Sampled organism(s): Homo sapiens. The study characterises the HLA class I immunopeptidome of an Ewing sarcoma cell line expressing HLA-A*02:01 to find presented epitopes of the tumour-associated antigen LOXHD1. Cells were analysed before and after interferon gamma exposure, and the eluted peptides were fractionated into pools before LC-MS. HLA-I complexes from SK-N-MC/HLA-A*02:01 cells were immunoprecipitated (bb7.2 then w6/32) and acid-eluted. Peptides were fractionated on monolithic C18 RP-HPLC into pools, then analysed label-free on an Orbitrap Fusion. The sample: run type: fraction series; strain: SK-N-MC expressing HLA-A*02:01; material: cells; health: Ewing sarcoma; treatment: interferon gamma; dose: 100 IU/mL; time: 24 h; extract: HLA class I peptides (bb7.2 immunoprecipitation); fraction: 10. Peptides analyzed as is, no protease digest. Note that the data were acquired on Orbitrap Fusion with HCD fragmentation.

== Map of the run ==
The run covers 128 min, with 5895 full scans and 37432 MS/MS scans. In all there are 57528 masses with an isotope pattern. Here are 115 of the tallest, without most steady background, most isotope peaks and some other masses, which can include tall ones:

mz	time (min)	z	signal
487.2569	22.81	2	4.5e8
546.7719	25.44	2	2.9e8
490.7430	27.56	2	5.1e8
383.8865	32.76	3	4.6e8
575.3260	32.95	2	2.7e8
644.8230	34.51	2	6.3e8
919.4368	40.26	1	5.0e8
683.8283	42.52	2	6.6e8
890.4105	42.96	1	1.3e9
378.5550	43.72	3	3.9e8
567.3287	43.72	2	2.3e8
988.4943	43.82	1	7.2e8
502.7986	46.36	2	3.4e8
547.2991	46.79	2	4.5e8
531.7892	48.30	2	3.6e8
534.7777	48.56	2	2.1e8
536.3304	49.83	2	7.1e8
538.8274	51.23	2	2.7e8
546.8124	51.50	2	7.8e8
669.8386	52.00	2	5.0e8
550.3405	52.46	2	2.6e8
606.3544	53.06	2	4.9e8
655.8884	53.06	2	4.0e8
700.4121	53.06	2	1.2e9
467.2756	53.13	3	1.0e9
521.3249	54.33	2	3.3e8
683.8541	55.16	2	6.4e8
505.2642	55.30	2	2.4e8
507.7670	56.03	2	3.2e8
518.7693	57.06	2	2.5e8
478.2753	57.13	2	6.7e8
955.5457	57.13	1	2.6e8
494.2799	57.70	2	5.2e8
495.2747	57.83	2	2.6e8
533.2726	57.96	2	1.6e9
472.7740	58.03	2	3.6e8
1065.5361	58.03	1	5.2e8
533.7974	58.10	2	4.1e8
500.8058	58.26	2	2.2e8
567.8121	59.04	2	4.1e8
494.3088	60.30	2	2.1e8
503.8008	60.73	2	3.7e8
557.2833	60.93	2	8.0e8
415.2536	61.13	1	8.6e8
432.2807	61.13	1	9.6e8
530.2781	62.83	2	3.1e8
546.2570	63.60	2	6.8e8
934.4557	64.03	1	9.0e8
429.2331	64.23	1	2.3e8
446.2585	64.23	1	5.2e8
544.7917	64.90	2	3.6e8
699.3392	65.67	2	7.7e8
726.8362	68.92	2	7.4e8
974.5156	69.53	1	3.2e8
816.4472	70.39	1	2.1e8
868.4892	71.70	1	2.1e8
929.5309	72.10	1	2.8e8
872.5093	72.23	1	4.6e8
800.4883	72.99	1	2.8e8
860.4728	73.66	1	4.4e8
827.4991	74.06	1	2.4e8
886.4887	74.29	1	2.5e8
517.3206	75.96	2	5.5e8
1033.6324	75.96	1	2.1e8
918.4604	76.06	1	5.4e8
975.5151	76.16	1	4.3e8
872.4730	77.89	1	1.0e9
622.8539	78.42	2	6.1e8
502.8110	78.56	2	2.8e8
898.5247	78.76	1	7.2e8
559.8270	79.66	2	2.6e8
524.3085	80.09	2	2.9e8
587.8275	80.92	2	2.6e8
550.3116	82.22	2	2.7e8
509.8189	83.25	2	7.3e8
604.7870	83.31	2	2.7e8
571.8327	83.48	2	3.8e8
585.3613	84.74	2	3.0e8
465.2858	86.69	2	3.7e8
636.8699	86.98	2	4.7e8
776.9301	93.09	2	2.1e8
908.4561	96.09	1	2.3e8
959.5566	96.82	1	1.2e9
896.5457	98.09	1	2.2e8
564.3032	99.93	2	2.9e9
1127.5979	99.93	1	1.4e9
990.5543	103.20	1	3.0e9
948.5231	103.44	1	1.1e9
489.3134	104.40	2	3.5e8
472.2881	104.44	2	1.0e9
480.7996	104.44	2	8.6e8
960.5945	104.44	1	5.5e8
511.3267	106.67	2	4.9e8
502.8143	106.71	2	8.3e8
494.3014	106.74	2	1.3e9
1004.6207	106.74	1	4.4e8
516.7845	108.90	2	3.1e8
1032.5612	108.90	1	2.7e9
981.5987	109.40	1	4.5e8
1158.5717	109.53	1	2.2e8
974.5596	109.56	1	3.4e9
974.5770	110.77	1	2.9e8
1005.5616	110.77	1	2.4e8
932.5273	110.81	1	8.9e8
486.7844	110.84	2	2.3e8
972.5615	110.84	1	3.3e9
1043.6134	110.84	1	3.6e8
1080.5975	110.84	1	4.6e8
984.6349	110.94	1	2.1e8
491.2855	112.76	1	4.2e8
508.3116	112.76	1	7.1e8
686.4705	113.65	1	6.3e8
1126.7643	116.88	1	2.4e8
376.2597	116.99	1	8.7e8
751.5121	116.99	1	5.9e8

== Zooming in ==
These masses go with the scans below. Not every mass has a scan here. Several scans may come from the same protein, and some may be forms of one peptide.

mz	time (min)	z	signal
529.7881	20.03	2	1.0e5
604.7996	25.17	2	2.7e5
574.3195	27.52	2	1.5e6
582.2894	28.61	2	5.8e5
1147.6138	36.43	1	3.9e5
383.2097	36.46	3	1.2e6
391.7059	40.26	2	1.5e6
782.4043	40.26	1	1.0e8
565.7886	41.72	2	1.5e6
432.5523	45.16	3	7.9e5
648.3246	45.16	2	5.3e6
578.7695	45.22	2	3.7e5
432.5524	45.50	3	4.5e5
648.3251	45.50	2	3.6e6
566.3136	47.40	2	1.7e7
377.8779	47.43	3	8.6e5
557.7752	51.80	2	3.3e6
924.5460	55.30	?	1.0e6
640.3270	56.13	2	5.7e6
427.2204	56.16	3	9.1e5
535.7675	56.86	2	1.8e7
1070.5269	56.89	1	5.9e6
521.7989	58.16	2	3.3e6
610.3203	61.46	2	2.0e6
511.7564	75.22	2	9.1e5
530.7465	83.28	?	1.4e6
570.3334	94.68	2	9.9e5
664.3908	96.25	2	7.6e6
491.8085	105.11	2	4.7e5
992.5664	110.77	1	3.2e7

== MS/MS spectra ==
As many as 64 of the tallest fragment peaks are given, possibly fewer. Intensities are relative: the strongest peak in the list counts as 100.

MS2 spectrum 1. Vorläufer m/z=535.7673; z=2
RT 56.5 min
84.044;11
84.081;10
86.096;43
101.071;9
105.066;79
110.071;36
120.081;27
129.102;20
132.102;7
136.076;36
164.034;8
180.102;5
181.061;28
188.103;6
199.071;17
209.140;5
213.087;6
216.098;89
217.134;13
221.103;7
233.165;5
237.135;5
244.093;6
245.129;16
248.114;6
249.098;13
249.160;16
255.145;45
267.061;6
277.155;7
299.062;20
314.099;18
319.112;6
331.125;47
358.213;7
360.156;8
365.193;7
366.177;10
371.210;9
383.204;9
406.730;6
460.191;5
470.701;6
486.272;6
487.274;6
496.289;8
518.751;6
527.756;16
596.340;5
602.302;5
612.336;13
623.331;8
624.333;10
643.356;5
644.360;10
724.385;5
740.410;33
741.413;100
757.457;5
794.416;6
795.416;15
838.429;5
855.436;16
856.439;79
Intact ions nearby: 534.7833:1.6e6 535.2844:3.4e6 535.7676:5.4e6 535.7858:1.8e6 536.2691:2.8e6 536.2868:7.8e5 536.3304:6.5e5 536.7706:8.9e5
Peak labels:
m/z 216.098: b2
m/z 331.125: b3
m/z 255.145: y2
m/z 86.096: immonium L/I
m/z 110.071: immonium H
m/z 740.410: y6
m/z 120.081: immonium F
m/z 314.099: b3-NH3
m/z 199.071: b2-NH3
m/z 855.436: y7
m/z 84.044: immonium Q-NH3
m/z 366.177: y3-NH3
m/z 383.204: y3
m/z 101.071: immonium Q
m/z 496.289: y4
m/z 360.156: DPF internal
m/z 623.331: PFLQH internal
m/z 365.193: y3-H2O
m/z 358.213: PFL internal
m/z 188.103: a2
m/z 486.272: PFLQ internal
m/z 643.356: y5
m/z 237.135: y2-H2O
Best match: SQDPFLQHV
How sure: 0.99
Competing matches: none in contention
Source protein: U3 small nucleolar RNA-associated protein 25 homolog (UTP25, Q68CQ4)

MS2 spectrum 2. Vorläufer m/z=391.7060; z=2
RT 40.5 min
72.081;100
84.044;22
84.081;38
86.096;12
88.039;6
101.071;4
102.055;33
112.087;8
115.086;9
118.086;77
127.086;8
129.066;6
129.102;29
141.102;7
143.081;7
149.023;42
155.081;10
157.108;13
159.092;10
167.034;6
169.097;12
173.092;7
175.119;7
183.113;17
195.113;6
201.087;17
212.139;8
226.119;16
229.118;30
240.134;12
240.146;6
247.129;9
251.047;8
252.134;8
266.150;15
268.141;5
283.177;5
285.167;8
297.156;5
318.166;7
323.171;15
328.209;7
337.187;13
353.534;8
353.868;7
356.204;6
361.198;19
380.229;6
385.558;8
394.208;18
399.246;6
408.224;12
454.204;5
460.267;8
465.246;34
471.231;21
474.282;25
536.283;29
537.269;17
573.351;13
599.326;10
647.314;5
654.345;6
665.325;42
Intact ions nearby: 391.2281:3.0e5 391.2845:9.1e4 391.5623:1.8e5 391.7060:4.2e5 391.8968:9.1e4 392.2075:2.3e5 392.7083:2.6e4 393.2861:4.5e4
Peak labels:
m/z 72.081: immonium V
m/z 118.086: y1
m/z 665.325: b8
m/z 465.246: b6
m/z 102.055: immonium E
m/z 229.118: y2-H2O
m/z 536.283: b7
m/z 84.044: immonium E-H2O
m/z 394.208: b5
m/z 201.087: AE internal
m/z 537.269: PPAAAE internal
m/z 226.119: b3
m/z 266.150: PPA internal
m/z 323.171: b4
m/z 337.187: PPAA internal
m/z 408.224: PPAAA internal
m/z 169.097: PA internal
m/z 240.134: PAA internal
m/z 155.081: GP internal
m/z 247.129: y2
m/z 115.086: AA-CO internal
m/z 252.134: GPP internal
m/z 127.086: GP-CO internal
m/z 173.092: AE-CO internal
m/z 143.081: AA internal
m/z 318.166: y3
m/z 141.102: PA-CO internal
m/z 195.113: PP internal
m/z 654.345: y7
m/z 129.066: b2
m/z 647.314: b8-H2O
m/z 101.071: a2
Best match: AGPPAAAEV
How sure: 0.99
Competing matches: none in contention
Source protein: Ankyrin repeat domain-containing protein 17 (ANKRD17, O75179)
Probably co-isolated: RQADKVWRL/3 at m/z 391.23, with b2 285.167, b3 356.204, b4 471.231, y3 474.282, y4 573.351, b5 599.326

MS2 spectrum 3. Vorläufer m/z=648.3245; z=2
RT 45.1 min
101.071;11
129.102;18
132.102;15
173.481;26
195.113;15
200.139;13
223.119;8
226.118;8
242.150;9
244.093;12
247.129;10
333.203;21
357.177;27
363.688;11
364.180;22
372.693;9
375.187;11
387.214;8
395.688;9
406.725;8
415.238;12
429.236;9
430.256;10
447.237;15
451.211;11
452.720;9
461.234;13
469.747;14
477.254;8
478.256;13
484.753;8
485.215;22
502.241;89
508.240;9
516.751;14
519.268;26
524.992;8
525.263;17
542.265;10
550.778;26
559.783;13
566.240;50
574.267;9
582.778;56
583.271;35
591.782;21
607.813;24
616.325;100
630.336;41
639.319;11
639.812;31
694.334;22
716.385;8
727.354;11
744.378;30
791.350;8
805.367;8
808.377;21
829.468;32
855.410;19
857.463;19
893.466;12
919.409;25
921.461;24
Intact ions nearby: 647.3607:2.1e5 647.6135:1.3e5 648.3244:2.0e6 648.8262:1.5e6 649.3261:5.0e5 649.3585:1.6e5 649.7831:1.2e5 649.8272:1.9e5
Peak labels:
m/z 616.325: prec-CH4SO++
m/z 502.241: b4-CH4SO
m/z 582.778: b9++
m/z 566.240: b4
m/z 630.336: b5-CH4SO
m/z 639.812: prec-NH3++
m/z 744.378: b6-CH4SO
m/z 357.177: y3-H2O
m/z 921.461: b7
m/z 694.334: b5
m/z 808.377: b6
m/z 857.463: b7-CH4SO
m/z 525.263: b8++
m/z 132.102: y1
m/z 516.751: b8-NH3++
m/z 461.234: b7++
m/z 893.466: a7
m/z 101.071: immonium Q
m/z 639.319: prec-H2O++
m/z 375.187: y3
m/z 451.211: b3
m/z 247.129: y2
m/z 574.267: b9-NH3++
m/z 395.688: b6-H2O++
m/z 452.720: b7-NH3++
m/z 387.214: b3-CH4SO
m/z 791.350: b6-NH3
Best match: RM[+15.9949]FDKNLQDL
How sure: 0.99
Competing matches: none in contention
Source protein: AP-3 complex subunit delta-1 (AP3D1, O14617)

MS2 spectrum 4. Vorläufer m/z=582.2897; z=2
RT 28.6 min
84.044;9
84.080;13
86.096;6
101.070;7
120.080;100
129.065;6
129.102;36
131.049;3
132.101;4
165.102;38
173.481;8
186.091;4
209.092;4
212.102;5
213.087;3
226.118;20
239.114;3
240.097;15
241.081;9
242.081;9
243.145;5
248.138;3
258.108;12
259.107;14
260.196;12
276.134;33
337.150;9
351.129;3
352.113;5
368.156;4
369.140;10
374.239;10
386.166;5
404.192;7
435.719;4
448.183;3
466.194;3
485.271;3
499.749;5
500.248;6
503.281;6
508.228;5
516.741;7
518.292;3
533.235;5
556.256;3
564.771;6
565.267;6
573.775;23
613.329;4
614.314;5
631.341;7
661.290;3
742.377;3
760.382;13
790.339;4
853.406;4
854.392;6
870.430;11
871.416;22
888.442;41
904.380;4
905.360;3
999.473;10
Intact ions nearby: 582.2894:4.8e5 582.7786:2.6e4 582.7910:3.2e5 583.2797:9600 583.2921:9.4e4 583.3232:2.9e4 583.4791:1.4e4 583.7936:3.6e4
Peak labels:
m/z 120.080: immonium F
m/z 888.442: y7
m/z 276.134: b2
m/z 573.775: prec-NH3++
m/z 871.416: y7-NH3
m/z 240.097: QE-H2O internal
m/z 259.107: b2-NH3
m/z 760.382: y6
m/z 84.080: immonium K-NH3
m/z 260.196: y2
m/z 258.108: QE internal
m/z 870.430: y7-H2O
m/z 999.473: y8-NH3
m/z 374.239: y3
m/z 84.044: immonium E-H2O
m/z 404.192: b3
m/z 516.741: b8++
m/z 631.341: y5
m/z 101.070: immonium Q
m/z 503.281: y4
m/z 86.096: immonium L/I
m/z 500.248: QENK internal
m/z 386.166: QQE internal
m/z 614.314: y5-NH3
m/z 508.228: b8-NH3++
m/z 533.235: b4
m/z 499.749: y8-H2O++
m/z 243.145: NK internal
m/z 904.380: b7
m/z 613.329: y5-H2O
m/z 368.156: QQE-H2O internal
m/z 132.101: y1
m/z 435.719: y7-H2O++
m/z 790.339: b6
m/z 485.271: y4-H2O
m/z 742.377: y6-H2O
m/z 248.138: a2
m/z 661.290: b5
Best match: FQQEQENKI
How sure: 0.99
Competing matches: none in contention
Source protein: Serine/threonine-protein phosphatase 2A 55 kDa regulatory subunit B alpha isoform (PPP2R2A, P63151)

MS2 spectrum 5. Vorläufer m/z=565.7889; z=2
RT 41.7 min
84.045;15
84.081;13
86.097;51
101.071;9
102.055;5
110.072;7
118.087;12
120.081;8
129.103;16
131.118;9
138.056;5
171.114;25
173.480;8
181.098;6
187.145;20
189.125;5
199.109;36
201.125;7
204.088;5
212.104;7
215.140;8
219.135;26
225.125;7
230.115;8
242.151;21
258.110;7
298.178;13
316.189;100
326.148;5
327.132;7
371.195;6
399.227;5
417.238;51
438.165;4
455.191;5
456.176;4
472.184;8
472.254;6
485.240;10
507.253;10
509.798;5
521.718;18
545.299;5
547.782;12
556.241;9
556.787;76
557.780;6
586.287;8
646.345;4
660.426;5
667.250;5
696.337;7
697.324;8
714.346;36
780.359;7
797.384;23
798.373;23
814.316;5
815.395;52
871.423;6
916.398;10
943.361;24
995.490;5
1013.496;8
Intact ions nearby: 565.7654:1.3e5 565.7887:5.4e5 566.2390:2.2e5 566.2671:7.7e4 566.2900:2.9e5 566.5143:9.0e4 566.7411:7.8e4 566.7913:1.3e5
Peak labels:
m/z 316.189: y3
m/z 556.787: prec-H2O++
m/z 815.395: b7
m/z 86.097: immonium L/I
m/z 417.238: y4
m/z 714.346: b6
m/z 199.109: TP internal
m/z 219.135: y2
m/z 171.114: TP-CO internal
m/z 797.384: b7-H2O
m/z 798.373: b7-NH3
m/z 242.151: b2
m/z 84.045: immonium E-H2O
m/z 298.178: y3-H2O
m/z 118.087: y1
m/z 485.240: b4
m/z 101.071: immonium Q
m/z 697.324: b6-NH3
m/z 586.287: b5
m/z 230.115: TQ internal
m/z 1013.496: b9
m/z 696.337: b6-H2O
m/z 201.125: y2-H2O
m/z 225.125: b2-NH3
m/z 258.110: QE internal
m/z 212.104: TQ-H2O internal
m/z 181.098: TP-H2O internal
m/z 371.195: b3
m/z 871.423: y8-H2O
m/z 102.055: immonium E
m/z 995.490: b9-H2O
m/z 545.299: y5
m/z 399.227: y4-H2O
m/z 646.345: y6
Best match: IQENTQTPTV
How sure: 0.99
Competing matches: none in contention
Source protein: Nascent polypeptide-associated complex subunit alpha, muscle-specific form (NACA, E9PAV3) (or a close relative)

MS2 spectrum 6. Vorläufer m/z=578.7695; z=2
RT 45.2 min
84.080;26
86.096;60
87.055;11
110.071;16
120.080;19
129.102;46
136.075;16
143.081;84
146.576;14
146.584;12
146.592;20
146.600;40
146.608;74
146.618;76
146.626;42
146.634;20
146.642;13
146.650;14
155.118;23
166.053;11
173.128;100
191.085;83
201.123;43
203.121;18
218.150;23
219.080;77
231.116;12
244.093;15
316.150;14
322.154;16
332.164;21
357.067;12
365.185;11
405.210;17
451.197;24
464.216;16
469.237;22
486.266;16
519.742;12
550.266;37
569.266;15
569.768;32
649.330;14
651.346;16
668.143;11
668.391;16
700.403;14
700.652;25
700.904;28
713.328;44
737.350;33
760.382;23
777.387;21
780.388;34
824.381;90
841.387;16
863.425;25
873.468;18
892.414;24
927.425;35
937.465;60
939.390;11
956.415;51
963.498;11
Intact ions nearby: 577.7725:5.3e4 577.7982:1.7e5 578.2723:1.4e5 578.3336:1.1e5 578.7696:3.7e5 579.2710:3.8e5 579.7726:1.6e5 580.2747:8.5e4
Peak labels:
m/z 173.128: a2
m/z 86.096: immonium L/I
m/z 956.415: y7
m/z 713.328: y5
m/z 201.123: b2
m/z 550.266: y4
m/z 569.768: prec-H2O++
m/z 892.414: y7-CH4SO
m/z 451.197: y3
m/z 777.387: y6-CH4SO
m/z 486.266: y4-CH4SO
m/z 136.075: immonium Y
m/z 322.154: y2
m/z 841.387: y6
m/z 316.150: b3
m/z 649.330: y5-CH4SO
m/z 939.390: y7-NH3
m/z 166.053: y1
Best match: SLDQYVERM[+15.9949]
How sure: 0.99
Competing matches: none in contention
Source protein: Endoplasmin (HSP90B1, P14625)
Probably co-isolated: SMLSGSDLM[+15.9949]KA/2 at m/z 578.27, with y2 218.150, b2 219.080, b3 332.164, y3 365.185, y7 737.350, y8 824.381, y9 937.465

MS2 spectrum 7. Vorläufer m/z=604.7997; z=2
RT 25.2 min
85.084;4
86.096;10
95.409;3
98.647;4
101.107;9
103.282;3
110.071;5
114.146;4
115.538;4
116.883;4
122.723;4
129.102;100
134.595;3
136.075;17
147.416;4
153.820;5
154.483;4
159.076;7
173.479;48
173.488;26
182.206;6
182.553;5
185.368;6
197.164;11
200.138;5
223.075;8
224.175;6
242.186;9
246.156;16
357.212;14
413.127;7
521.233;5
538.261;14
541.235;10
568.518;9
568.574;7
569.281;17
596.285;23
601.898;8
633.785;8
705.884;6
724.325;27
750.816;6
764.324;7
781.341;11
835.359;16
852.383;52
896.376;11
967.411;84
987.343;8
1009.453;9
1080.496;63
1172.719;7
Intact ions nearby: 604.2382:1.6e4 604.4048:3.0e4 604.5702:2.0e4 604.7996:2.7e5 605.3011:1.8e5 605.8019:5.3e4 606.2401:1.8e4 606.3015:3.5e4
Peak labels:
m/z 967.411: y8
m/z 1080.496: y9
m/z 852.383: y7
m/z 724.325: y6
m/z 596.285: prec-NH3++
m/z 136.075: immonium Y
m/z 246.156: y2
m/z 835.359: y7-NH3
m/z 538.261: y4
m/z 357.212: b3
m/z 86.096: immonium L/I
m/z 101.107: a1
m/z 242.186: b2
m/z 224.175: b2-H2O
m/z 521.233: y4-NH3
Best match: KLDQGEYERA
How sure: 0.99
Competing matches: none in contention
Source protein: Ankyrin repeat and IBR domain-containing protein 1 (ANKIB1, Q9P2G1)

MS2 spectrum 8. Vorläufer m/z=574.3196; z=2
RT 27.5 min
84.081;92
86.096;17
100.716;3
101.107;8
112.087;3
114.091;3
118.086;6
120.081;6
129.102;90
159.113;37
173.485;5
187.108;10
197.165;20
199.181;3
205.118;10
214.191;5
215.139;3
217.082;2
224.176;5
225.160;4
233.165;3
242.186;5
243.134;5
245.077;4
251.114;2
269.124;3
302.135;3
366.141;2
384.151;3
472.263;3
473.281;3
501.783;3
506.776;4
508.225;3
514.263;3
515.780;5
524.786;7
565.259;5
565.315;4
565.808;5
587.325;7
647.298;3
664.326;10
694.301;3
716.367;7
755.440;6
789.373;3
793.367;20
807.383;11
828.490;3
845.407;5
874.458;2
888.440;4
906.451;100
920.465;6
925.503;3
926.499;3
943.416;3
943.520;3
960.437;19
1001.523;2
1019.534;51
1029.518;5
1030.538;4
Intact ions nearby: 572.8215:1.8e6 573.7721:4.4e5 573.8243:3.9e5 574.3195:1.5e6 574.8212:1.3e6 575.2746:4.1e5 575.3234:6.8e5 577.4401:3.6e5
Peak labels:
m/z 906.451: y8
m/z 84.081: immonium K-NH3
m/z 1019.534: y9
m/z 793.367: y7
m/z 86.096: immonium L/I
m/z 187.108: y2-H2O
m/z 205.118: y2
m/z 664.326: y6
m/z 101.107: a1
m/z 755.440: b6
m/z 118.086: y1
m/z 565.808: prec-NH3++
m/z 515.780: b9++
m/z 243.134: IE internal
m/z 224.176: b2-H2O
m/z 242.186: b2
m/z 214.191: a2
m/z 506.776: b9-H2O++
m/z 225.160: b2-NH3
m/z 565.315: prec-H2O++
m/z 888.440: y8-H2O
m/z 514.263: IERD internal
m/z 472.263: b8++
m/z 215.139: IE-CO internal
m/z 943.520: b8
m/z 112.087: immonium R-NH3
m/z 926.499: b8-NH3
m/z 647.298: y6-NH3
m/z 508.225: y5
m/z 925.503: b8-H2O
m/z 217.082: DT internal
m/z 1001.523: y9-H2O
Best match: KIIERDTSSV
How sure: 0.99
Competing matches: none in contention
Source protein: RNA polymerase II-associated protein 1 (RPAP1, Q9BWH6)

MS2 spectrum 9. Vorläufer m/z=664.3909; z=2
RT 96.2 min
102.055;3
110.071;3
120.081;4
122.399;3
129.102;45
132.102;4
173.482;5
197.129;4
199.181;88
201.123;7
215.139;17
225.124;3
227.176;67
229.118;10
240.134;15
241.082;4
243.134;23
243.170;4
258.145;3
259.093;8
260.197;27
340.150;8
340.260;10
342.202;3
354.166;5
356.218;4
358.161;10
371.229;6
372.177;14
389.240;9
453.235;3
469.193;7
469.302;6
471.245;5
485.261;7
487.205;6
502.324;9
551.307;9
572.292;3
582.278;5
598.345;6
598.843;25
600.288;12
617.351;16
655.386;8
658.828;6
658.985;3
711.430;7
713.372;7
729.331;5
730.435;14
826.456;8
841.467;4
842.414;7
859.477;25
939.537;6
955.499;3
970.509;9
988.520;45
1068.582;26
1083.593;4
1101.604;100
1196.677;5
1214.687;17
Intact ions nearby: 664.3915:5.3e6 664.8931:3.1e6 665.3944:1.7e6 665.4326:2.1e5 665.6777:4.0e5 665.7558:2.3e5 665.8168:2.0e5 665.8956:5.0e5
Peak labels:
m/z 1101.604: y9
m/z 199.181: a2
m/z 227.176: b2
m/z 988.520: y8
m/z 260.197: y2
m/z 1068.582: b9
m/z 598.843: b10++
m/z 859.477: y7
m/z 243.134: LE internal
m/z 1214.687: y10
m/z 215.139: LE-CO internal
m/z 617.351: y5
m/z 240.134: EK-H2O internal
m/z 730.435: y6
m/z 372.177: LEE internal
m/z 358.161: ELD internal
m/z 340.260: b3
m/z 229.118: LD internal
m/z 970.509: y8-H2O
m/z 502.324: y4
m/z 551.307: y9++
m/z 389.240: y3
m/z 259.093: EE internal
m/z 340.150: ELD-H2O internal
m/z 655.386: prec-H2O++
m/z 826.456: b7
m/z 711.430: b6
m/z 485.261: LLEE internal
m/z 201.123: LD-CO internal
m/z 469.302: b4
m/z 487.205: EELD internal
m/z 598.345: b5
m/z 371.229: y3-H2O
m/z 939.537: b8
m/z 354.166: LEE-H2O internal
m/z 471.245: ELDL internal
m/z 1196.677: b10
m/z 356.218: LLE internal
m/z 241.082: EE-H2O internal
m/z 243.170: y2-NH3
m/z 1083.593: y9-H2O
m/z 841.467: y7-H2O
m/z 132.102: y1
m/z 225.124: LE-H2O internal
m/z 342.202: LDL internal
m/z 102.055: immonium E
m/z 258.145: EK internal
Best match: ILLEELDLEKL
How sure: 0.99
Competing matches: none in contention
Source protein: Ankyrin repeat domain-containing protein 17 (ANKRD17, O75179)

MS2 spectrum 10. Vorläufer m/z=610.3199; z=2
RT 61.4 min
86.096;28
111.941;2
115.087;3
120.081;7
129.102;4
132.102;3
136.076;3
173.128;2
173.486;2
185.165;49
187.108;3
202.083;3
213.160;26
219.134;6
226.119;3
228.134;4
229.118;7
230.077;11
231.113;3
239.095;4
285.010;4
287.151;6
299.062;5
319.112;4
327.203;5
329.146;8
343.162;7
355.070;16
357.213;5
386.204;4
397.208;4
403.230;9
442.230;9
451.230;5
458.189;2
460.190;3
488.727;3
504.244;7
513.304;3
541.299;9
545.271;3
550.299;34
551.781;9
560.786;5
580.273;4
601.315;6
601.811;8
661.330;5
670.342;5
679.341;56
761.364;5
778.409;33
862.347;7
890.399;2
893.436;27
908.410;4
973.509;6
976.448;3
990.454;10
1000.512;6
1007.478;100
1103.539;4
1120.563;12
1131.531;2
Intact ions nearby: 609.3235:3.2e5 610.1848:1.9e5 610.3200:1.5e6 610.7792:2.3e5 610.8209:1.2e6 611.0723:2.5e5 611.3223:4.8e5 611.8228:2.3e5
Peak labels:
m/z 1007.478: y8
m/z 679.341: y5
m/z 185.165: a2
m/z 550.299: y4
m/z 778.409: y6
m/z 86.096: immonium L/I
m/z 893.436: y7
m/z 213.160: b2
m/z 1120.563: y9
m/z 230.077: ND internal
m/z 990.454: y8-NH3
m/z 551.781: b9++
m/z 541.299: b5
m/z 442.230: b4
m/z 403.230: y3
m/z 329.146: NDV internal
m/z 601.811: prec-NH3++
m/z 229.118: y2-H2O
m/z 504.244: y8++
m/z 120.081: immonium F
m/z 343.162: LND internal
m/z 973.509: b8
m/z 601.315: prec-H2O++
m/z 327.203: b3
m/z 560.786: y9++
m/z 670.342: b6
m/z 661.330: y5-H2O
m/z 228.134: LN internal
m/z 1103.539: y9-NH3
m/z 386.204: y3-NH3
m/z 202.083: ND-CO internal
m/z 513.304: a5
m/z 458.189: NDVE internal
Best match: VLNDVEFREV
How sure: 0.99
Competing matches: none in contention
Source protein: Transcription initiation factor IIA subunit 2 (GTF2A2, P52657)

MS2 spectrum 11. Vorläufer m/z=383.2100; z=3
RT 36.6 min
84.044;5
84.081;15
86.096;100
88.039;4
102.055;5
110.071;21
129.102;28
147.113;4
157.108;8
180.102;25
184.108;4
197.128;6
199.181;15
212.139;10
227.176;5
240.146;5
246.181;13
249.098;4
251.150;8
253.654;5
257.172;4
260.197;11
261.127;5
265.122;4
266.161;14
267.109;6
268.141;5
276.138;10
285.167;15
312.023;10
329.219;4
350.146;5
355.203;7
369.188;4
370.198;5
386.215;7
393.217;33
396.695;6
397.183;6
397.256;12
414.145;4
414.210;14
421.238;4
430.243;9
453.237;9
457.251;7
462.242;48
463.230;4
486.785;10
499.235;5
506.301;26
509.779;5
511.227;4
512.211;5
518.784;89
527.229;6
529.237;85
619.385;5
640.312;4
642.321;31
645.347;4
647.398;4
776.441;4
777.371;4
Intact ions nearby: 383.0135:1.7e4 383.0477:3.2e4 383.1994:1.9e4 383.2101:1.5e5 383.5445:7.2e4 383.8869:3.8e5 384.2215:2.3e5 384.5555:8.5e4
Peak labels:
m/z 86.096: immonium L/I
m/z 529.237: b4
m/z 393.217: y3
m/z 642.321: b5
m/z 506.301: y4
m/z 84.081: immonium K-NH3
m/z 285.167: b2
m/z 414.210: b3
m/z 246.181: y2
m/z 276.138: M[+15.9949]K internal
m/z 386.215: a3
m/z 397.183: b3-NH3
m/z 261.127: IM[+15.9949] internal
m/z 268.141: b2-NH3
m/z 253.654: y4++
m/z 84.044: immonium E-H2O
m/z 512.211: b4-NH3
m/z 102.055: immonium E
m/z 619.385: y5
m/z 329.219: y3-CH4SO
m/z 88.039: immonium D
m/z 265.122: b4++
m/z 511.227: b4-H2O
m/z 257.172: a2
Best match: RQEDLIM[+15.9949]KV
How sure: 0.99
Competing matches: none in contention
Source protein: Transcription initiation factor TFIID subunit 7 (TAF7, Q15545)
Probably co-isolated: ILM[+15.9949]EHIHKL/3 at m/z 383.89, with b2 227.176, y2 260.197, y3 397.256, b5 640.312, y5 647.398, y6 776.441

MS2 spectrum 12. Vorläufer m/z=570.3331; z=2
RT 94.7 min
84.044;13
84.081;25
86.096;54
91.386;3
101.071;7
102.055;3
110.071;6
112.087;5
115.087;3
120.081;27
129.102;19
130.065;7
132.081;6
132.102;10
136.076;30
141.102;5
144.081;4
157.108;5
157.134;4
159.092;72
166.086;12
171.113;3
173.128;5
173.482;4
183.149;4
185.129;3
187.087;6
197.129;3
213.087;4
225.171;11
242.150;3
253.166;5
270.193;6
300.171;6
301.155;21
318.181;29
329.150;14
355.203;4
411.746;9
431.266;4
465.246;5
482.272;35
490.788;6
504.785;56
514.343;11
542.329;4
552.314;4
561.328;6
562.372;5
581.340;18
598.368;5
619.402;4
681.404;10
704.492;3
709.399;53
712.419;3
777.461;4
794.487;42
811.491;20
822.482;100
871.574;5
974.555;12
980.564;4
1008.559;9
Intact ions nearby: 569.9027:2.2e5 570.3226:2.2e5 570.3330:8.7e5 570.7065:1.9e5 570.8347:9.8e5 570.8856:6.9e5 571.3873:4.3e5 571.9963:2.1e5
Peak labels:
m/z 822.482: b7
m/z 159.092: immonium W
m/z 504.785: b8++
m/z 86.096: immonium L/I
m/z 709.399: b6
m/z 794.487: a7
m/z 482.272: b4
m/z 318.181: y2
m/z 581.340: b5
m/z 84.044: immonium Q-NH3
m/z 132.102: y1
m/z 681.404: a6
m/z 1008.559: b8
m/z 411.746: b7++
m/z 101.071: immonium Q
m/z 561.328: prec-H2O++
m/z 270.193: b2
m/z 300.171: y2-H2O
m/z 253.166: b2-NH3
m/z 465.246: b4-NH3
m/z 112.087: immonium R-NH3
m/z 213.087: PD internal
m/z 355.203: b6++
m/z 980.564: a8
m/z 431.266: y3
m/z 242.150: QL internal
Best match: RLPDVQLWL
How sure: 0.99
Competing matches: none in contention
Source protein: Inhibin beta E chain (INHBE, P58166)

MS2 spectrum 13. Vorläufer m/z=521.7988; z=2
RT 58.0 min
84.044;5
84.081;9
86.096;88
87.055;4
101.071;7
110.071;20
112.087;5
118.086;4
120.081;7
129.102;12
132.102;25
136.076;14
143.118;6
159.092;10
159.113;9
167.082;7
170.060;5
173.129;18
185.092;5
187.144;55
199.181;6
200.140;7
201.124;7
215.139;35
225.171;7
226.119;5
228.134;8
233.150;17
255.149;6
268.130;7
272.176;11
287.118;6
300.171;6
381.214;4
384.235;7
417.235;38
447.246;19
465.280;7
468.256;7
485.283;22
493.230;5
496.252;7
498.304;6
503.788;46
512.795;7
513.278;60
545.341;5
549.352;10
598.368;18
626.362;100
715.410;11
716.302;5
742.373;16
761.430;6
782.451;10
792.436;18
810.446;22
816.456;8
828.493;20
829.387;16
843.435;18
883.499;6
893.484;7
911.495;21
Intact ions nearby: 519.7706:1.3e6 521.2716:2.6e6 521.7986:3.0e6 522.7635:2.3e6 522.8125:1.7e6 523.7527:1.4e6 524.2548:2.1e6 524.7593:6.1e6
Peak labels:
m/z 626.362: b5
m/z 86.096: immonium L/I
m/z 513.278: b4
m/z 417.235: y4
m/z 215.139: y2-H2O
m/z 132.102: y1
m/z 485.283: a4
m/z 810.446: b7
m/z 911.495: b8
m/z 447.246: b8-H2O++
m/z 598.368: a5
m/z 792.436: b7-H2O
m/z 233.150: y2
m/z 782.451: a7
m/z 228.134: LN internal
m/z 496.252: b4-NH3
m/z 893.484: b8-H2O
m/z 200.140: LN-CO internal
m/z 167.082: PS-H2O internal
m/z 384.235: b3
m/z 512.795: prec-H2O++
m/z 883.499: a8
m/z 84.044: immonium E-H2O
m/z 185.092: PS internal
m/z 112.087: immonium R-NH3
m/z 87.055: immonium N
Best match: RLNELPSTL
How sure: 0.99
Competing matches: none in contention
Source protein: Numb-like protein (NUMBL, Q9Y6R0)

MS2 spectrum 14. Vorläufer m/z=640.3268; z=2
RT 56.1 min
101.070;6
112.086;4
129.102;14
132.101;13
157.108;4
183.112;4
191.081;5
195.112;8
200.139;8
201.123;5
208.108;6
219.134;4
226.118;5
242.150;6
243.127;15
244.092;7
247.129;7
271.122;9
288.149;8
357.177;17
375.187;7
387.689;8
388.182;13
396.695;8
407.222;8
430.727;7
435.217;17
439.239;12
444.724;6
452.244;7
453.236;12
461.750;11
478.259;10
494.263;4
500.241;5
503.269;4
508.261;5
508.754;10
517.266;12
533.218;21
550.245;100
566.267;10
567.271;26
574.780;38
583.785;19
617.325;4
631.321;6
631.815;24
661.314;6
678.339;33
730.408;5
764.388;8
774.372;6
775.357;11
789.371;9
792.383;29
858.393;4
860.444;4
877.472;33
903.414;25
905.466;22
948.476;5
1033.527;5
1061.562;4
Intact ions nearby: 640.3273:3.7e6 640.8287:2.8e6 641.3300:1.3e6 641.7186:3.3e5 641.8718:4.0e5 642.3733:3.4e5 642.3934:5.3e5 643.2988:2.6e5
Against scan 3, this peptide measures about 16.00 Da lighter. Shared peaks include scan 3's y1, y2 and y3. Moved by the same mass: that scan's b3 to 435.217, b4 to 550.245, b5 to 678.339, b6 to 792.383, b7 to 905.466.
Peak labels:
m/z 550.245: b4
m/z 574.780: b9++
m/z 678.339: b5
m/z 877.472: a7
m/z 792.383: b6
m/z 631.815: prec-NH3++
m/z 905.466: b7
m/z 533.218: b4-NH3
m/z 357.177: y3-H2O
m/z 435.217: b3
m/z 132.101: y1
m/z 388.182: b6-NH3++
m/z 453.236: b7++
m/z 517.266: b8++
m/z 775.357: b6-NH3
m/z 566.267: b9-NH3++
m/z 508.754: b8-NH3++
m/z 271.122: b2-NH3
m/z 288.149: b2
m/z 764.388: a6
m/z 396.695: b6++
m/z 407.222: a3
m/z 387.689: b6-H2O++
m/z 244.092: QD internal
m/z 375.187: y3
m/z 247.129: y2
m/z 444.724: b7-NH3++
m/z 101.070: immonium Q
m/z 774.372: b6-H2O
m/z 242.150: LQ internal
m/z 631.321: prec-H2O++
m/z 661.314: b5-NH3
m/z 1033.527: b8
m/z 730.408: y6
m/z 508.261: b8-H2O++
m/z 112.086: immonium R-NH3
Best match: RMFDKNLQDL
How sure: 0.99
Competing matches: none in contention
Source protein: AP-3 complex subunit delta-1 (AP3D1, O14617)

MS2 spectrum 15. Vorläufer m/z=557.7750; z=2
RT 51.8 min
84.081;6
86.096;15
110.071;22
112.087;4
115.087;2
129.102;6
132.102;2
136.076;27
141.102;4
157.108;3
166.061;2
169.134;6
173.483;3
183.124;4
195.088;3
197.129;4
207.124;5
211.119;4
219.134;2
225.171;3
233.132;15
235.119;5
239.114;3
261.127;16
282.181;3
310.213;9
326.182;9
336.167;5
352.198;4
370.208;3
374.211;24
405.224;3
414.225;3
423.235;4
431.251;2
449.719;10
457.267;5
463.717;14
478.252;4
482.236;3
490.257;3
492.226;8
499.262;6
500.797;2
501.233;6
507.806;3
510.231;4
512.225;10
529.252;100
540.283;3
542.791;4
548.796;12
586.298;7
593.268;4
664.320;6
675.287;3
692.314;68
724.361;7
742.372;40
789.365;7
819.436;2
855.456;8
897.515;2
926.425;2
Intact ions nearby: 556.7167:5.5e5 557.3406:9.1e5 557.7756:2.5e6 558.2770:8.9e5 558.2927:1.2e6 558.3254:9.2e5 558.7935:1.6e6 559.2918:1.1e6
Peak labels:
m/z 529.252: b4
m/z 692.314: b5
m/z 136.076: immonium Y
m/z 110.071: immonium H
m/z 86.096: immonium L/I
m/z 463.717: b7++
m/z 512.225: b4-NH3
m/z 326.182: y3
m/z 492.226: b8++
m/z 586.298: y5
m/z 789.365: b6
m/z 664.320: a5
m/z 235.119: PH internal
m/z 207.124: PH-CO internal
m/z 112.087: immonium R-NH3
m/z 423.235: y4
m/z 211.119: b2-NH3
m/z 675.287: b5-NH3
m/z 414.225: b3
m/z 195.088: HG internal
m/z 405.224: y4-H2O
m/z 132.102: y1
m/z 926.425: b7
Best match: RAWDYPHGL
How sure: 0.99
Competing matches: none in contention
Source protein: Ubl carboxyl-terminal hydrolase 18 (USP18, Q9UMW8)

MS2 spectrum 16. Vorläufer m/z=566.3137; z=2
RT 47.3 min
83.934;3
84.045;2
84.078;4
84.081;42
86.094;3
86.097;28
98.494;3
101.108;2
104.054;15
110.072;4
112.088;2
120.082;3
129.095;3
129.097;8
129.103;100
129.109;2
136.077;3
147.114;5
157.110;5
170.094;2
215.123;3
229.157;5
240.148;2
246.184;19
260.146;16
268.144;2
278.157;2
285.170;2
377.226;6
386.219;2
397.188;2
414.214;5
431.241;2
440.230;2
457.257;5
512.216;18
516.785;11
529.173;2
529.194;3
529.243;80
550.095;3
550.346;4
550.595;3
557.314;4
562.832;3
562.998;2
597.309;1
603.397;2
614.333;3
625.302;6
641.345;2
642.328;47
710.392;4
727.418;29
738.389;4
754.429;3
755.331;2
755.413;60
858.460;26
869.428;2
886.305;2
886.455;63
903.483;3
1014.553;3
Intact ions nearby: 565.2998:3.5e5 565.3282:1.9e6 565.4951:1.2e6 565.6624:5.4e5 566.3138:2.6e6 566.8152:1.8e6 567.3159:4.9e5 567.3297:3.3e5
Against scan 11, the neutral mass is about 16.00 Da lighter. Shared peaks include that scan's b2, b3, b4, b5 and y2. Moved by the same mass: scan 11's y3 to 377.226, y5 to 603.397.
Peak labels:
m/z 529.243: b4
m/z 886.455: b7
m/z 755.413: b6
m/z 642.328: b5
m/z 84.081: immonium K-NH3
m/z 727.418: a6
m/z 86.097: immonium L/I
m/z 858.460: a7
m/z 246.184: y2
m/z 512.216: b4-NH3
m/z 260.146: MK internal
m/z 104.054: immonium M
m/z 625.302: b5-NH3
m/z 377.226: y3
m/z 229.157: y2-NH3
m/z 414.214: b3
m/z 557.314: prec-H2O++
m/z 738.389: b6-NH3
m/z 614.333: a5
m/z 1014.553: b8
m/z 112.088: immonium R-NH3
m/z 268.144: b2-NH3
m/z 603.397: y5
m/z 397.188: b3-NH3
m/z 386.219: a3
m/z 101.108: immonium K
m/z 285.170: b2
m/z 84.045: immonium E-H2O
m/z 869.428: b7-NH3
Best match: RQEDLIMKV
How sure: 0.99
Competing matches: none in contention
Source protein: Transcription initiation factor TFIID subunit 7 (TAF7, Q15545)

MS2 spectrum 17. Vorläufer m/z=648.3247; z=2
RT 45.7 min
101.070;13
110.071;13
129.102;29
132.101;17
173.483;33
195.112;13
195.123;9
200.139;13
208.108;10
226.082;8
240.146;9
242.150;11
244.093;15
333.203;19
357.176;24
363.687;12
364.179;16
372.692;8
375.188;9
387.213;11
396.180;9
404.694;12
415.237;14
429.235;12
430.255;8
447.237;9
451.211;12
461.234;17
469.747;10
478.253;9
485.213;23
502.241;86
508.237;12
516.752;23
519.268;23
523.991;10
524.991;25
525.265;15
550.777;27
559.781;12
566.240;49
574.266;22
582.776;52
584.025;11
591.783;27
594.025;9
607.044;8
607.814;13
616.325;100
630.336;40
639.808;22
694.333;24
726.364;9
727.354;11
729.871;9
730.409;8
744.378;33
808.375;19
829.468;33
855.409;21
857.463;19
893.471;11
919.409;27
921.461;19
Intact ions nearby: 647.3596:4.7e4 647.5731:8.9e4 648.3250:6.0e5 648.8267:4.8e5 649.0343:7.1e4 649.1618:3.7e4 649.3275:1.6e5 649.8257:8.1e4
Same precursor as scan 3. The peaks in common include scan 3's b5, b6, b7, b7++, b8++, b9++, y1 and y3.
Peak labels:
m/z 616.325: prec-CH4SO++
m/z 502.241: b4-CH4SO
m/z 582.776: b9++
m/z 566.240: b4
m/z 630.336: b5-CH4SO
m/z 744.378: b6-CH4SO
m/z 694.333: b5
m/z 357.176: y3-H2O
m/z 516.752: b8-NH3++
m/z 639.808: prec-NH3++
m/z 574.266: b9-NH3++
m/z 921.461: b7
m/z 808.375: b6
m/z 857.463: b7-CH4SO
m/z 132.101: y1
m/z 461.234: b7++
m/z 525.265: b8++
m/z 101.070: immonium Q
m/z 451.211: b3
m/z 404.694: b6++
m/z 893.471: a7
m/z 387.213: b3-CH4SO
m/z 396.180: b6-NH3++
m/z 375.188: y3
m/z 240.146: b2-CH4SO
m/z 730.409: y6
Best match: RM[+15.9949]FDKNLQDL
How sure: 0.99
Competing matches: none in contention
Source protein: AP-3 complex subunit delta-1 (AP3D1, O14617)

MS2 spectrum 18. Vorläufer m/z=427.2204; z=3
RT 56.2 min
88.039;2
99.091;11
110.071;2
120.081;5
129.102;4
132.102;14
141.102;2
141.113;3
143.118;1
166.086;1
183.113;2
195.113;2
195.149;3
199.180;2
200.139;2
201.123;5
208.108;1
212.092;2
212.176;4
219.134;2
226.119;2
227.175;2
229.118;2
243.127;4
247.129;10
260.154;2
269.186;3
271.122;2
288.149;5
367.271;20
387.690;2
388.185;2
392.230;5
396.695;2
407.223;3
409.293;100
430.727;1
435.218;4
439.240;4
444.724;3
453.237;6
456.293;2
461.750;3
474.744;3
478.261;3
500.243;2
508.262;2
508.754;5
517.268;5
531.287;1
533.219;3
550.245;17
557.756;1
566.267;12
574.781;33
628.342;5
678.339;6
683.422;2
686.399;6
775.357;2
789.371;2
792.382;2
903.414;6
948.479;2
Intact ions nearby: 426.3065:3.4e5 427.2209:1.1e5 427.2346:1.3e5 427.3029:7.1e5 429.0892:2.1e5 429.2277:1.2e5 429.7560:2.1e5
The same neutral mass as scan 14, at another charge and at about the same time. The peaks in common include that scan's b5, b6, b6++, b7++, b8++, b9++, y1 and y2.
Peak labels:
m/z 574.781: b9++
m/z 550.245: b4
m/z 132.102: y1
m/z 566.267: b9-NH3++
m/z 247.129: y2
m/z 453.237: b7++
m/z 678.339: b5
m/z 517.268: b8++
m/z 288.149: b2
m/z 508.754: b8-NH3++
m/z 120.081: immonium F
m/z 435.218: b3
m/z 444.724: b7-NH3++
m/z 533.219: b4-NH3
m/z 407.223: a3
m/z 388.185: b6-NH3++
m/z 396.695: b6++
m/z 88.039: immonium D
m/z 271.122: b2-NH3
m/z 792.382: b6
m/z 260.154: a2
m/z 387.690: b6-H2O++
m/z 229.118: y2-H2O
m/z 775.357: b6-NH3
m/z 508.262: b8-H2O++
Best match: RMFDKNLQDL
How sure: 0.99
Competing matches: none in contention
Source protein: AP-3 complex subunit delta-1 (AP3D1, O14617)

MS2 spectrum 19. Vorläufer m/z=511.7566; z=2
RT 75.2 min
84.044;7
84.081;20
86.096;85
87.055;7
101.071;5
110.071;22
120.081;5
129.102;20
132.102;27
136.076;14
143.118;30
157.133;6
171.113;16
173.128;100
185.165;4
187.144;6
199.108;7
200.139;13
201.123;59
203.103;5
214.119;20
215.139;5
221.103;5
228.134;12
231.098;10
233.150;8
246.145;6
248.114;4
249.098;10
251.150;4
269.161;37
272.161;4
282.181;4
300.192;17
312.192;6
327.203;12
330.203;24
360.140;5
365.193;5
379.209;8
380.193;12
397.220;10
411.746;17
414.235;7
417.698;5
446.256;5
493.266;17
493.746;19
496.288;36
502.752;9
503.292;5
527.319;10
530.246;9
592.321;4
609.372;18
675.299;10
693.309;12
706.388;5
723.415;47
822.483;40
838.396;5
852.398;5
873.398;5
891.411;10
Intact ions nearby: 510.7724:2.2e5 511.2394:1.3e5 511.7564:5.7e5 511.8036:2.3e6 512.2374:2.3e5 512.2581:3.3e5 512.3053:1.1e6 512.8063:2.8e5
Peak labels:
m/z 86.096: immonium L/I
m/z 143.118: a2
m/z 132.102: y1
m/z 330.203: y3
m/z 493.266: y4
m/z 171.113: b2
m/z 136.076: immonium Y
m/z 693.309: b6
m/z 891.411: b8
m/z 675.299: b6-H2O
m/z 530.246: b5
m/z 502.752: prec-H2O++
m/z 233.150: y2
m/z 84.044: immonium E-H2O
m/z 312.192: y3-H2O
m/z 360.140: TEE internal
m/z 852.398: y7
m/z 215.139: y2-H2O
m/z 873.398: b8-H2O
m/z 272.161: b3
Best match: GLTEEYPTL
How sure: 0.99
Competing matches: none in contention
Source protein: Glucose-induced degradation protein 4 homolog (GID4, Q8IVV7)
Probably co-isolated: SLVNIVQHI/2 at m/z 511.80, with b2 201.123, y2 269.161, b3 300.192, y3 397.220, b4 414.235, y4 496.288, b5 527.319, y5 609.372, y6 723.415, y7 822.483

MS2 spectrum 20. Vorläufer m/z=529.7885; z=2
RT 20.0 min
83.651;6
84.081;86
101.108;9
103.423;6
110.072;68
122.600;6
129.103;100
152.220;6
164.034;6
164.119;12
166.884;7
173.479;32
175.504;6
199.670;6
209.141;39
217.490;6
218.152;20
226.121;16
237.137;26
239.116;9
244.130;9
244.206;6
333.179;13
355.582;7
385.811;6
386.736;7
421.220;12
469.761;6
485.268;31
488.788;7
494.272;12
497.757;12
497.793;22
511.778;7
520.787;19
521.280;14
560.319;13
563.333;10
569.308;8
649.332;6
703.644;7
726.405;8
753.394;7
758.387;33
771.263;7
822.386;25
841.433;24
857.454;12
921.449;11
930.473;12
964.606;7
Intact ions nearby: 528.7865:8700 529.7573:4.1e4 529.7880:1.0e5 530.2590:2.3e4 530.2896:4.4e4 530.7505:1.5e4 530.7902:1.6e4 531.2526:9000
Peak labels:
m/z 84.081: immonium K-NH3
m/z 110.072: immonium H
m/z 485.268: b8++
m/z 841.433: b7
m/z 497.793: prec-CH4SO++
m/z 218.152: y2
m/z 520.787: prec-H2O++
m/z 521.280: prec-NH3++
m/z 333.179: y3
m/z 930.473: y8
m/z 421.220: b7++
m/z 563.333: b5-CH4SO
m/z 101.108: a1
m/z 726.405: b6
m/z 569.308: y5
m/z 753.394: y7-CH4SO
Best match: KLM[+15.9949]THVDKA
How sure: 0.85
Competing matches: anything else (0.15)
Source protein: AP-3 complex subunit delta-1 (AP3D1, O14617)

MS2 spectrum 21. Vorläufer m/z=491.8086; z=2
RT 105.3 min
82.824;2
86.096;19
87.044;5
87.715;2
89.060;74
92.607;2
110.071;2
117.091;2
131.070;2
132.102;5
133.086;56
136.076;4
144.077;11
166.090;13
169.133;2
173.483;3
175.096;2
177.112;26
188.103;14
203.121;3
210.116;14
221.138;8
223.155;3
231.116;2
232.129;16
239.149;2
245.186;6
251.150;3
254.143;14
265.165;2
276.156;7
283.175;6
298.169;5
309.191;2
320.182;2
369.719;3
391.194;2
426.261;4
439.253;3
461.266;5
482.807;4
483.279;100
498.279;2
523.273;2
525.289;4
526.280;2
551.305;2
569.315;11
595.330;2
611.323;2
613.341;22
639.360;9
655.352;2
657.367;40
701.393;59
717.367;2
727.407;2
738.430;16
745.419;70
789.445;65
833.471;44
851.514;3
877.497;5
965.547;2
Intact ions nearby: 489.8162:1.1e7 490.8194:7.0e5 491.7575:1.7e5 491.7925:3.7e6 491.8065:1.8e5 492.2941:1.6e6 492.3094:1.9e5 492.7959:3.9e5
Peak labels:
m/z 86.096: immonium L/I
m/z 738.430: b7
m/z 639.360: b6
m/z 245.186: y2
m/z 132.102: y1
m/z 426.261: b8++
m/z 482.807: prec-H2O++
m/z 369.719: b7++
m/z 251.150: b2
m/z 851.514: b8
m/z 223.155: a2
m/z 110.071: immonium H
m/z 526.280: b5
m/z 498.279: a5
m/z 320.182: b6++
Best match: HLFGALVLL
How sure: 0.90
Competing matches: none in contention
Source protein: RNA polymerase II-associated protein 1 (RPAP1, Q9BWH6)

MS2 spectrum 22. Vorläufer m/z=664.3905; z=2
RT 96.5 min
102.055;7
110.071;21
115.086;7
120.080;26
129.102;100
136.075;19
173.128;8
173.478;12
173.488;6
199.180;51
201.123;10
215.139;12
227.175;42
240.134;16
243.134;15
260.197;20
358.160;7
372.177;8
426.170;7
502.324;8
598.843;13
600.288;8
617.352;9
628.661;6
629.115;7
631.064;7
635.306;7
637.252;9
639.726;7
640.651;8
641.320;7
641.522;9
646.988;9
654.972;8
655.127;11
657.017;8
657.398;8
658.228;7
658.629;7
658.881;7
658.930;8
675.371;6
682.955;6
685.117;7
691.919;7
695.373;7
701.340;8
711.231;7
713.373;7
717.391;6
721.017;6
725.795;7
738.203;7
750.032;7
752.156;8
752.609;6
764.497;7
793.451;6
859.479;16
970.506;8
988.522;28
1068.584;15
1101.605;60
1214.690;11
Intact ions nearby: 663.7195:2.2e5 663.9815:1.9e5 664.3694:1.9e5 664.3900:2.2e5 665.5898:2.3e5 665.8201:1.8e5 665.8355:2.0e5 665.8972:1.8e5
The same precursor as scan 9 and at about the same time. The peaks in common include that scan's b10++, y2, y4, y5, y7, y8, y9 and y10.
Peak labels:
m/z 1101.605: y9
m/z 199.180: a2
m/z 227.175: b2
m/z 988.522: y8
m/z 260.197: y2
m/z 859.479: y7
m/z 1068.584: b9
m/z 598.843: b10++
m/z 1214.690: y10
m/z 617.352: y5
m/z 970.506: y8-H2O
m/z 502.324: y4
m/z 372.177: LEE internal
m/z 102.055: immonium E
m/z 358.160: ELD internal
Best match: ILLEELDLEKL
How sure: 0.99
Competing matches: none in contention
Source protein: Ankyrin repeat domain-containing protein 17 (ANKRD17, O75179)

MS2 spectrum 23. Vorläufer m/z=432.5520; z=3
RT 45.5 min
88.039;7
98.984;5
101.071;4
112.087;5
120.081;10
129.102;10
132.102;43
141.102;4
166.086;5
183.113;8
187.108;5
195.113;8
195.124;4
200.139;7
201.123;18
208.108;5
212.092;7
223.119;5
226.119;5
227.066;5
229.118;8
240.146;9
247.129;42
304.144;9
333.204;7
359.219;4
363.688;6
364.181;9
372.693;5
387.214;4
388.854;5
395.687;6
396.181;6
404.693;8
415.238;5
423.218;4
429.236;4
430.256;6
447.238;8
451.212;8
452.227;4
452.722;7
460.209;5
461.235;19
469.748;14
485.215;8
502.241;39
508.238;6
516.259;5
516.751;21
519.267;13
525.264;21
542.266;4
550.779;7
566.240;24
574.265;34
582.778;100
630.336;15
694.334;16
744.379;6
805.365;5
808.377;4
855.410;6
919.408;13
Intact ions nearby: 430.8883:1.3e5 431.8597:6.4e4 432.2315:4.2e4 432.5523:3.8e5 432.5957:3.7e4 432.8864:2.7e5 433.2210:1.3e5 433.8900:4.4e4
The same neutral mass as scan 3, at another charge and at about the same time. The peaks in common include that scan's b4, b5, b6, b7++, b8++, b9++, y1 and y2.
Peak labels:
m/z 582.778: b9++
m/z 132.102: y1
m/z 247.129: y2
m/z 502.241: b4-CH4SO
m/z 574.265: b9-NH3++
m/z 566.240: b4
m/z 525.264: b8++
m/z 516.751: b8-NH3++
m/z 461.235: b7++
m/z 694.334: b5
m/z 630.336: b5-CH4SO
m/z 120.081: immonium F
m/z 304.144: b2
m/z 240.146: b2-CH4SO
m/z 404.693: b6++
m/z 229.118: y2-H2O
m/z 451.212: b3
m/z 452.722: b7-NH3++
m/z 88.039: immonium D
m/z 744.379: b6-CH4SO
m/z 395.687: b6-H2O++
m/z 396.181: b6-NH3++
m/z 112.087: immonium R-NH3
m/z 516.259: b8-H2O++
m/z 808.377: b6
m/z 101.071: immonium Q
m/z 423.218: y7++
m/z 452.227: b7-H2O++
m/z 387.214: b3-CH4SO
Best match: RM[+15.9949]FDKNLQDL
How sure: 0.99
Competing matches: none in contention
Source protein: AP-3 complex subunit delta-1 (AP3D1, O14617)

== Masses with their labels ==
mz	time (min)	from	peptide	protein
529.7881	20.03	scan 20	KLM[+15.9949]THVDKA	AP3D1
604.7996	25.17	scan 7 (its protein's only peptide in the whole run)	KLDQGEYERA	ANKIB1 (rests on one peptide)
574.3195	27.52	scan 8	KIIERDTSSV	RPAP1
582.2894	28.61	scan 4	FQQEQENKI	PPP2R2A
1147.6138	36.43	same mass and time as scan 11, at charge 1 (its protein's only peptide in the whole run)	RQEDLIM[+15.9949]KV	TAF7 (rests on one peptide)
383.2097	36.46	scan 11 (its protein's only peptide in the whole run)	RQEDLIM[+15.9949]KV	TAF7 (rests on one peptide)
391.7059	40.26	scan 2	AGPPAAAEV	ANKRD17
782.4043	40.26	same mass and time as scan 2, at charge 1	AGPPAAAEV	ANKRD17
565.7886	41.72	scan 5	IQENTQTPTV	NACA (or a close relative)
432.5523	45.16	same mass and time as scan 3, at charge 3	RM[+15.9949]FDKNLQDL	AP3D1
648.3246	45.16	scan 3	RM[+15.9949]FDKNLQDL	AP3D1
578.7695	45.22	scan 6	SLDQYVERM[+15.9949]	HSP90B1
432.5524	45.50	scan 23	RM[+15.9949]FDKNLQDL	AP3D1
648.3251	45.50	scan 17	RM[+15.9949]FDKNLQDL	AP3D1
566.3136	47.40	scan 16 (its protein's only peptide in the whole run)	RQEDLIMKV	TAF7 (rests on one peptide)
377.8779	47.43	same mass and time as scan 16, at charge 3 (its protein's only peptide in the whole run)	RQEDLIMKV	TAF7 (rests on one peptide)
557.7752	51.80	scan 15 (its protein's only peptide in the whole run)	RAWDYPHGL	USP18 (rests on one peptide)
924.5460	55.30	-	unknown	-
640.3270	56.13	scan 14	RMFDKNLQDL	AP3D1
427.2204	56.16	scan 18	RMFDKNLQDL	AP3D1
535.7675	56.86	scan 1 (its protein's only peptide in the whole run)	SQDPFLQHV	UTP25 (rests on one peptide)
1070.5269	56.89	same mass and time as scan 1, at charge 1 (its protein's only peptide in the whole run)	SQDPFLQHV	UTP25 (rests on one peptide)
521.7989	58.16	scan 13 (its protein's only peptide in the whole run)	RLNELPSTL	NUMBL (rests on one peptide)
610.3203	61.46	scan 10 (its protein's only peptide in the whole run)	VLNDVEFREV	GTF2A2 (rests on one peptide)
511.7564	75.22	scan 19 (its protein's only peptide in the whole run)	GLTEEYPTL	GID4 (rests on one peptide)
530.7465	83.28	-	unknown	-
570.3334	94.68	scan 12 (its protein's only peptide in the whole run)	RLPDVQLWL	INHBE (rests on one peptide)
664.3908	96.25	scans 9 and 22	ILLEELDLEKL	ANKRD17
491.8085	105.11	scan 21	HLFGALVLL	RPAP1
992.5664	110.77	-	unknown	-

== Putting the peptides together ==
- Scans 2, 9 and 22: 2 peptides of Ankyrin repeat domain-containing protein 17 (ANKRD17, O75179). These scans cover residues 27-35 and 1458-1468 of its 2603 residues.
- Scans 3, 14, 17, 18, 20 and 23: 2 peptides of AP-3 complex subunit delta-1 (AP3D1, O14617). These scans cover residues 12-21 and 379-387 of its 1153 residues.
- Scans 8 and 21: 2 peptides of RNA polymerase II-associated protein 1 (RPAP1, Q9BWH6). These scans cover residues 108-117 and 1226-1234 of its 1393 residues.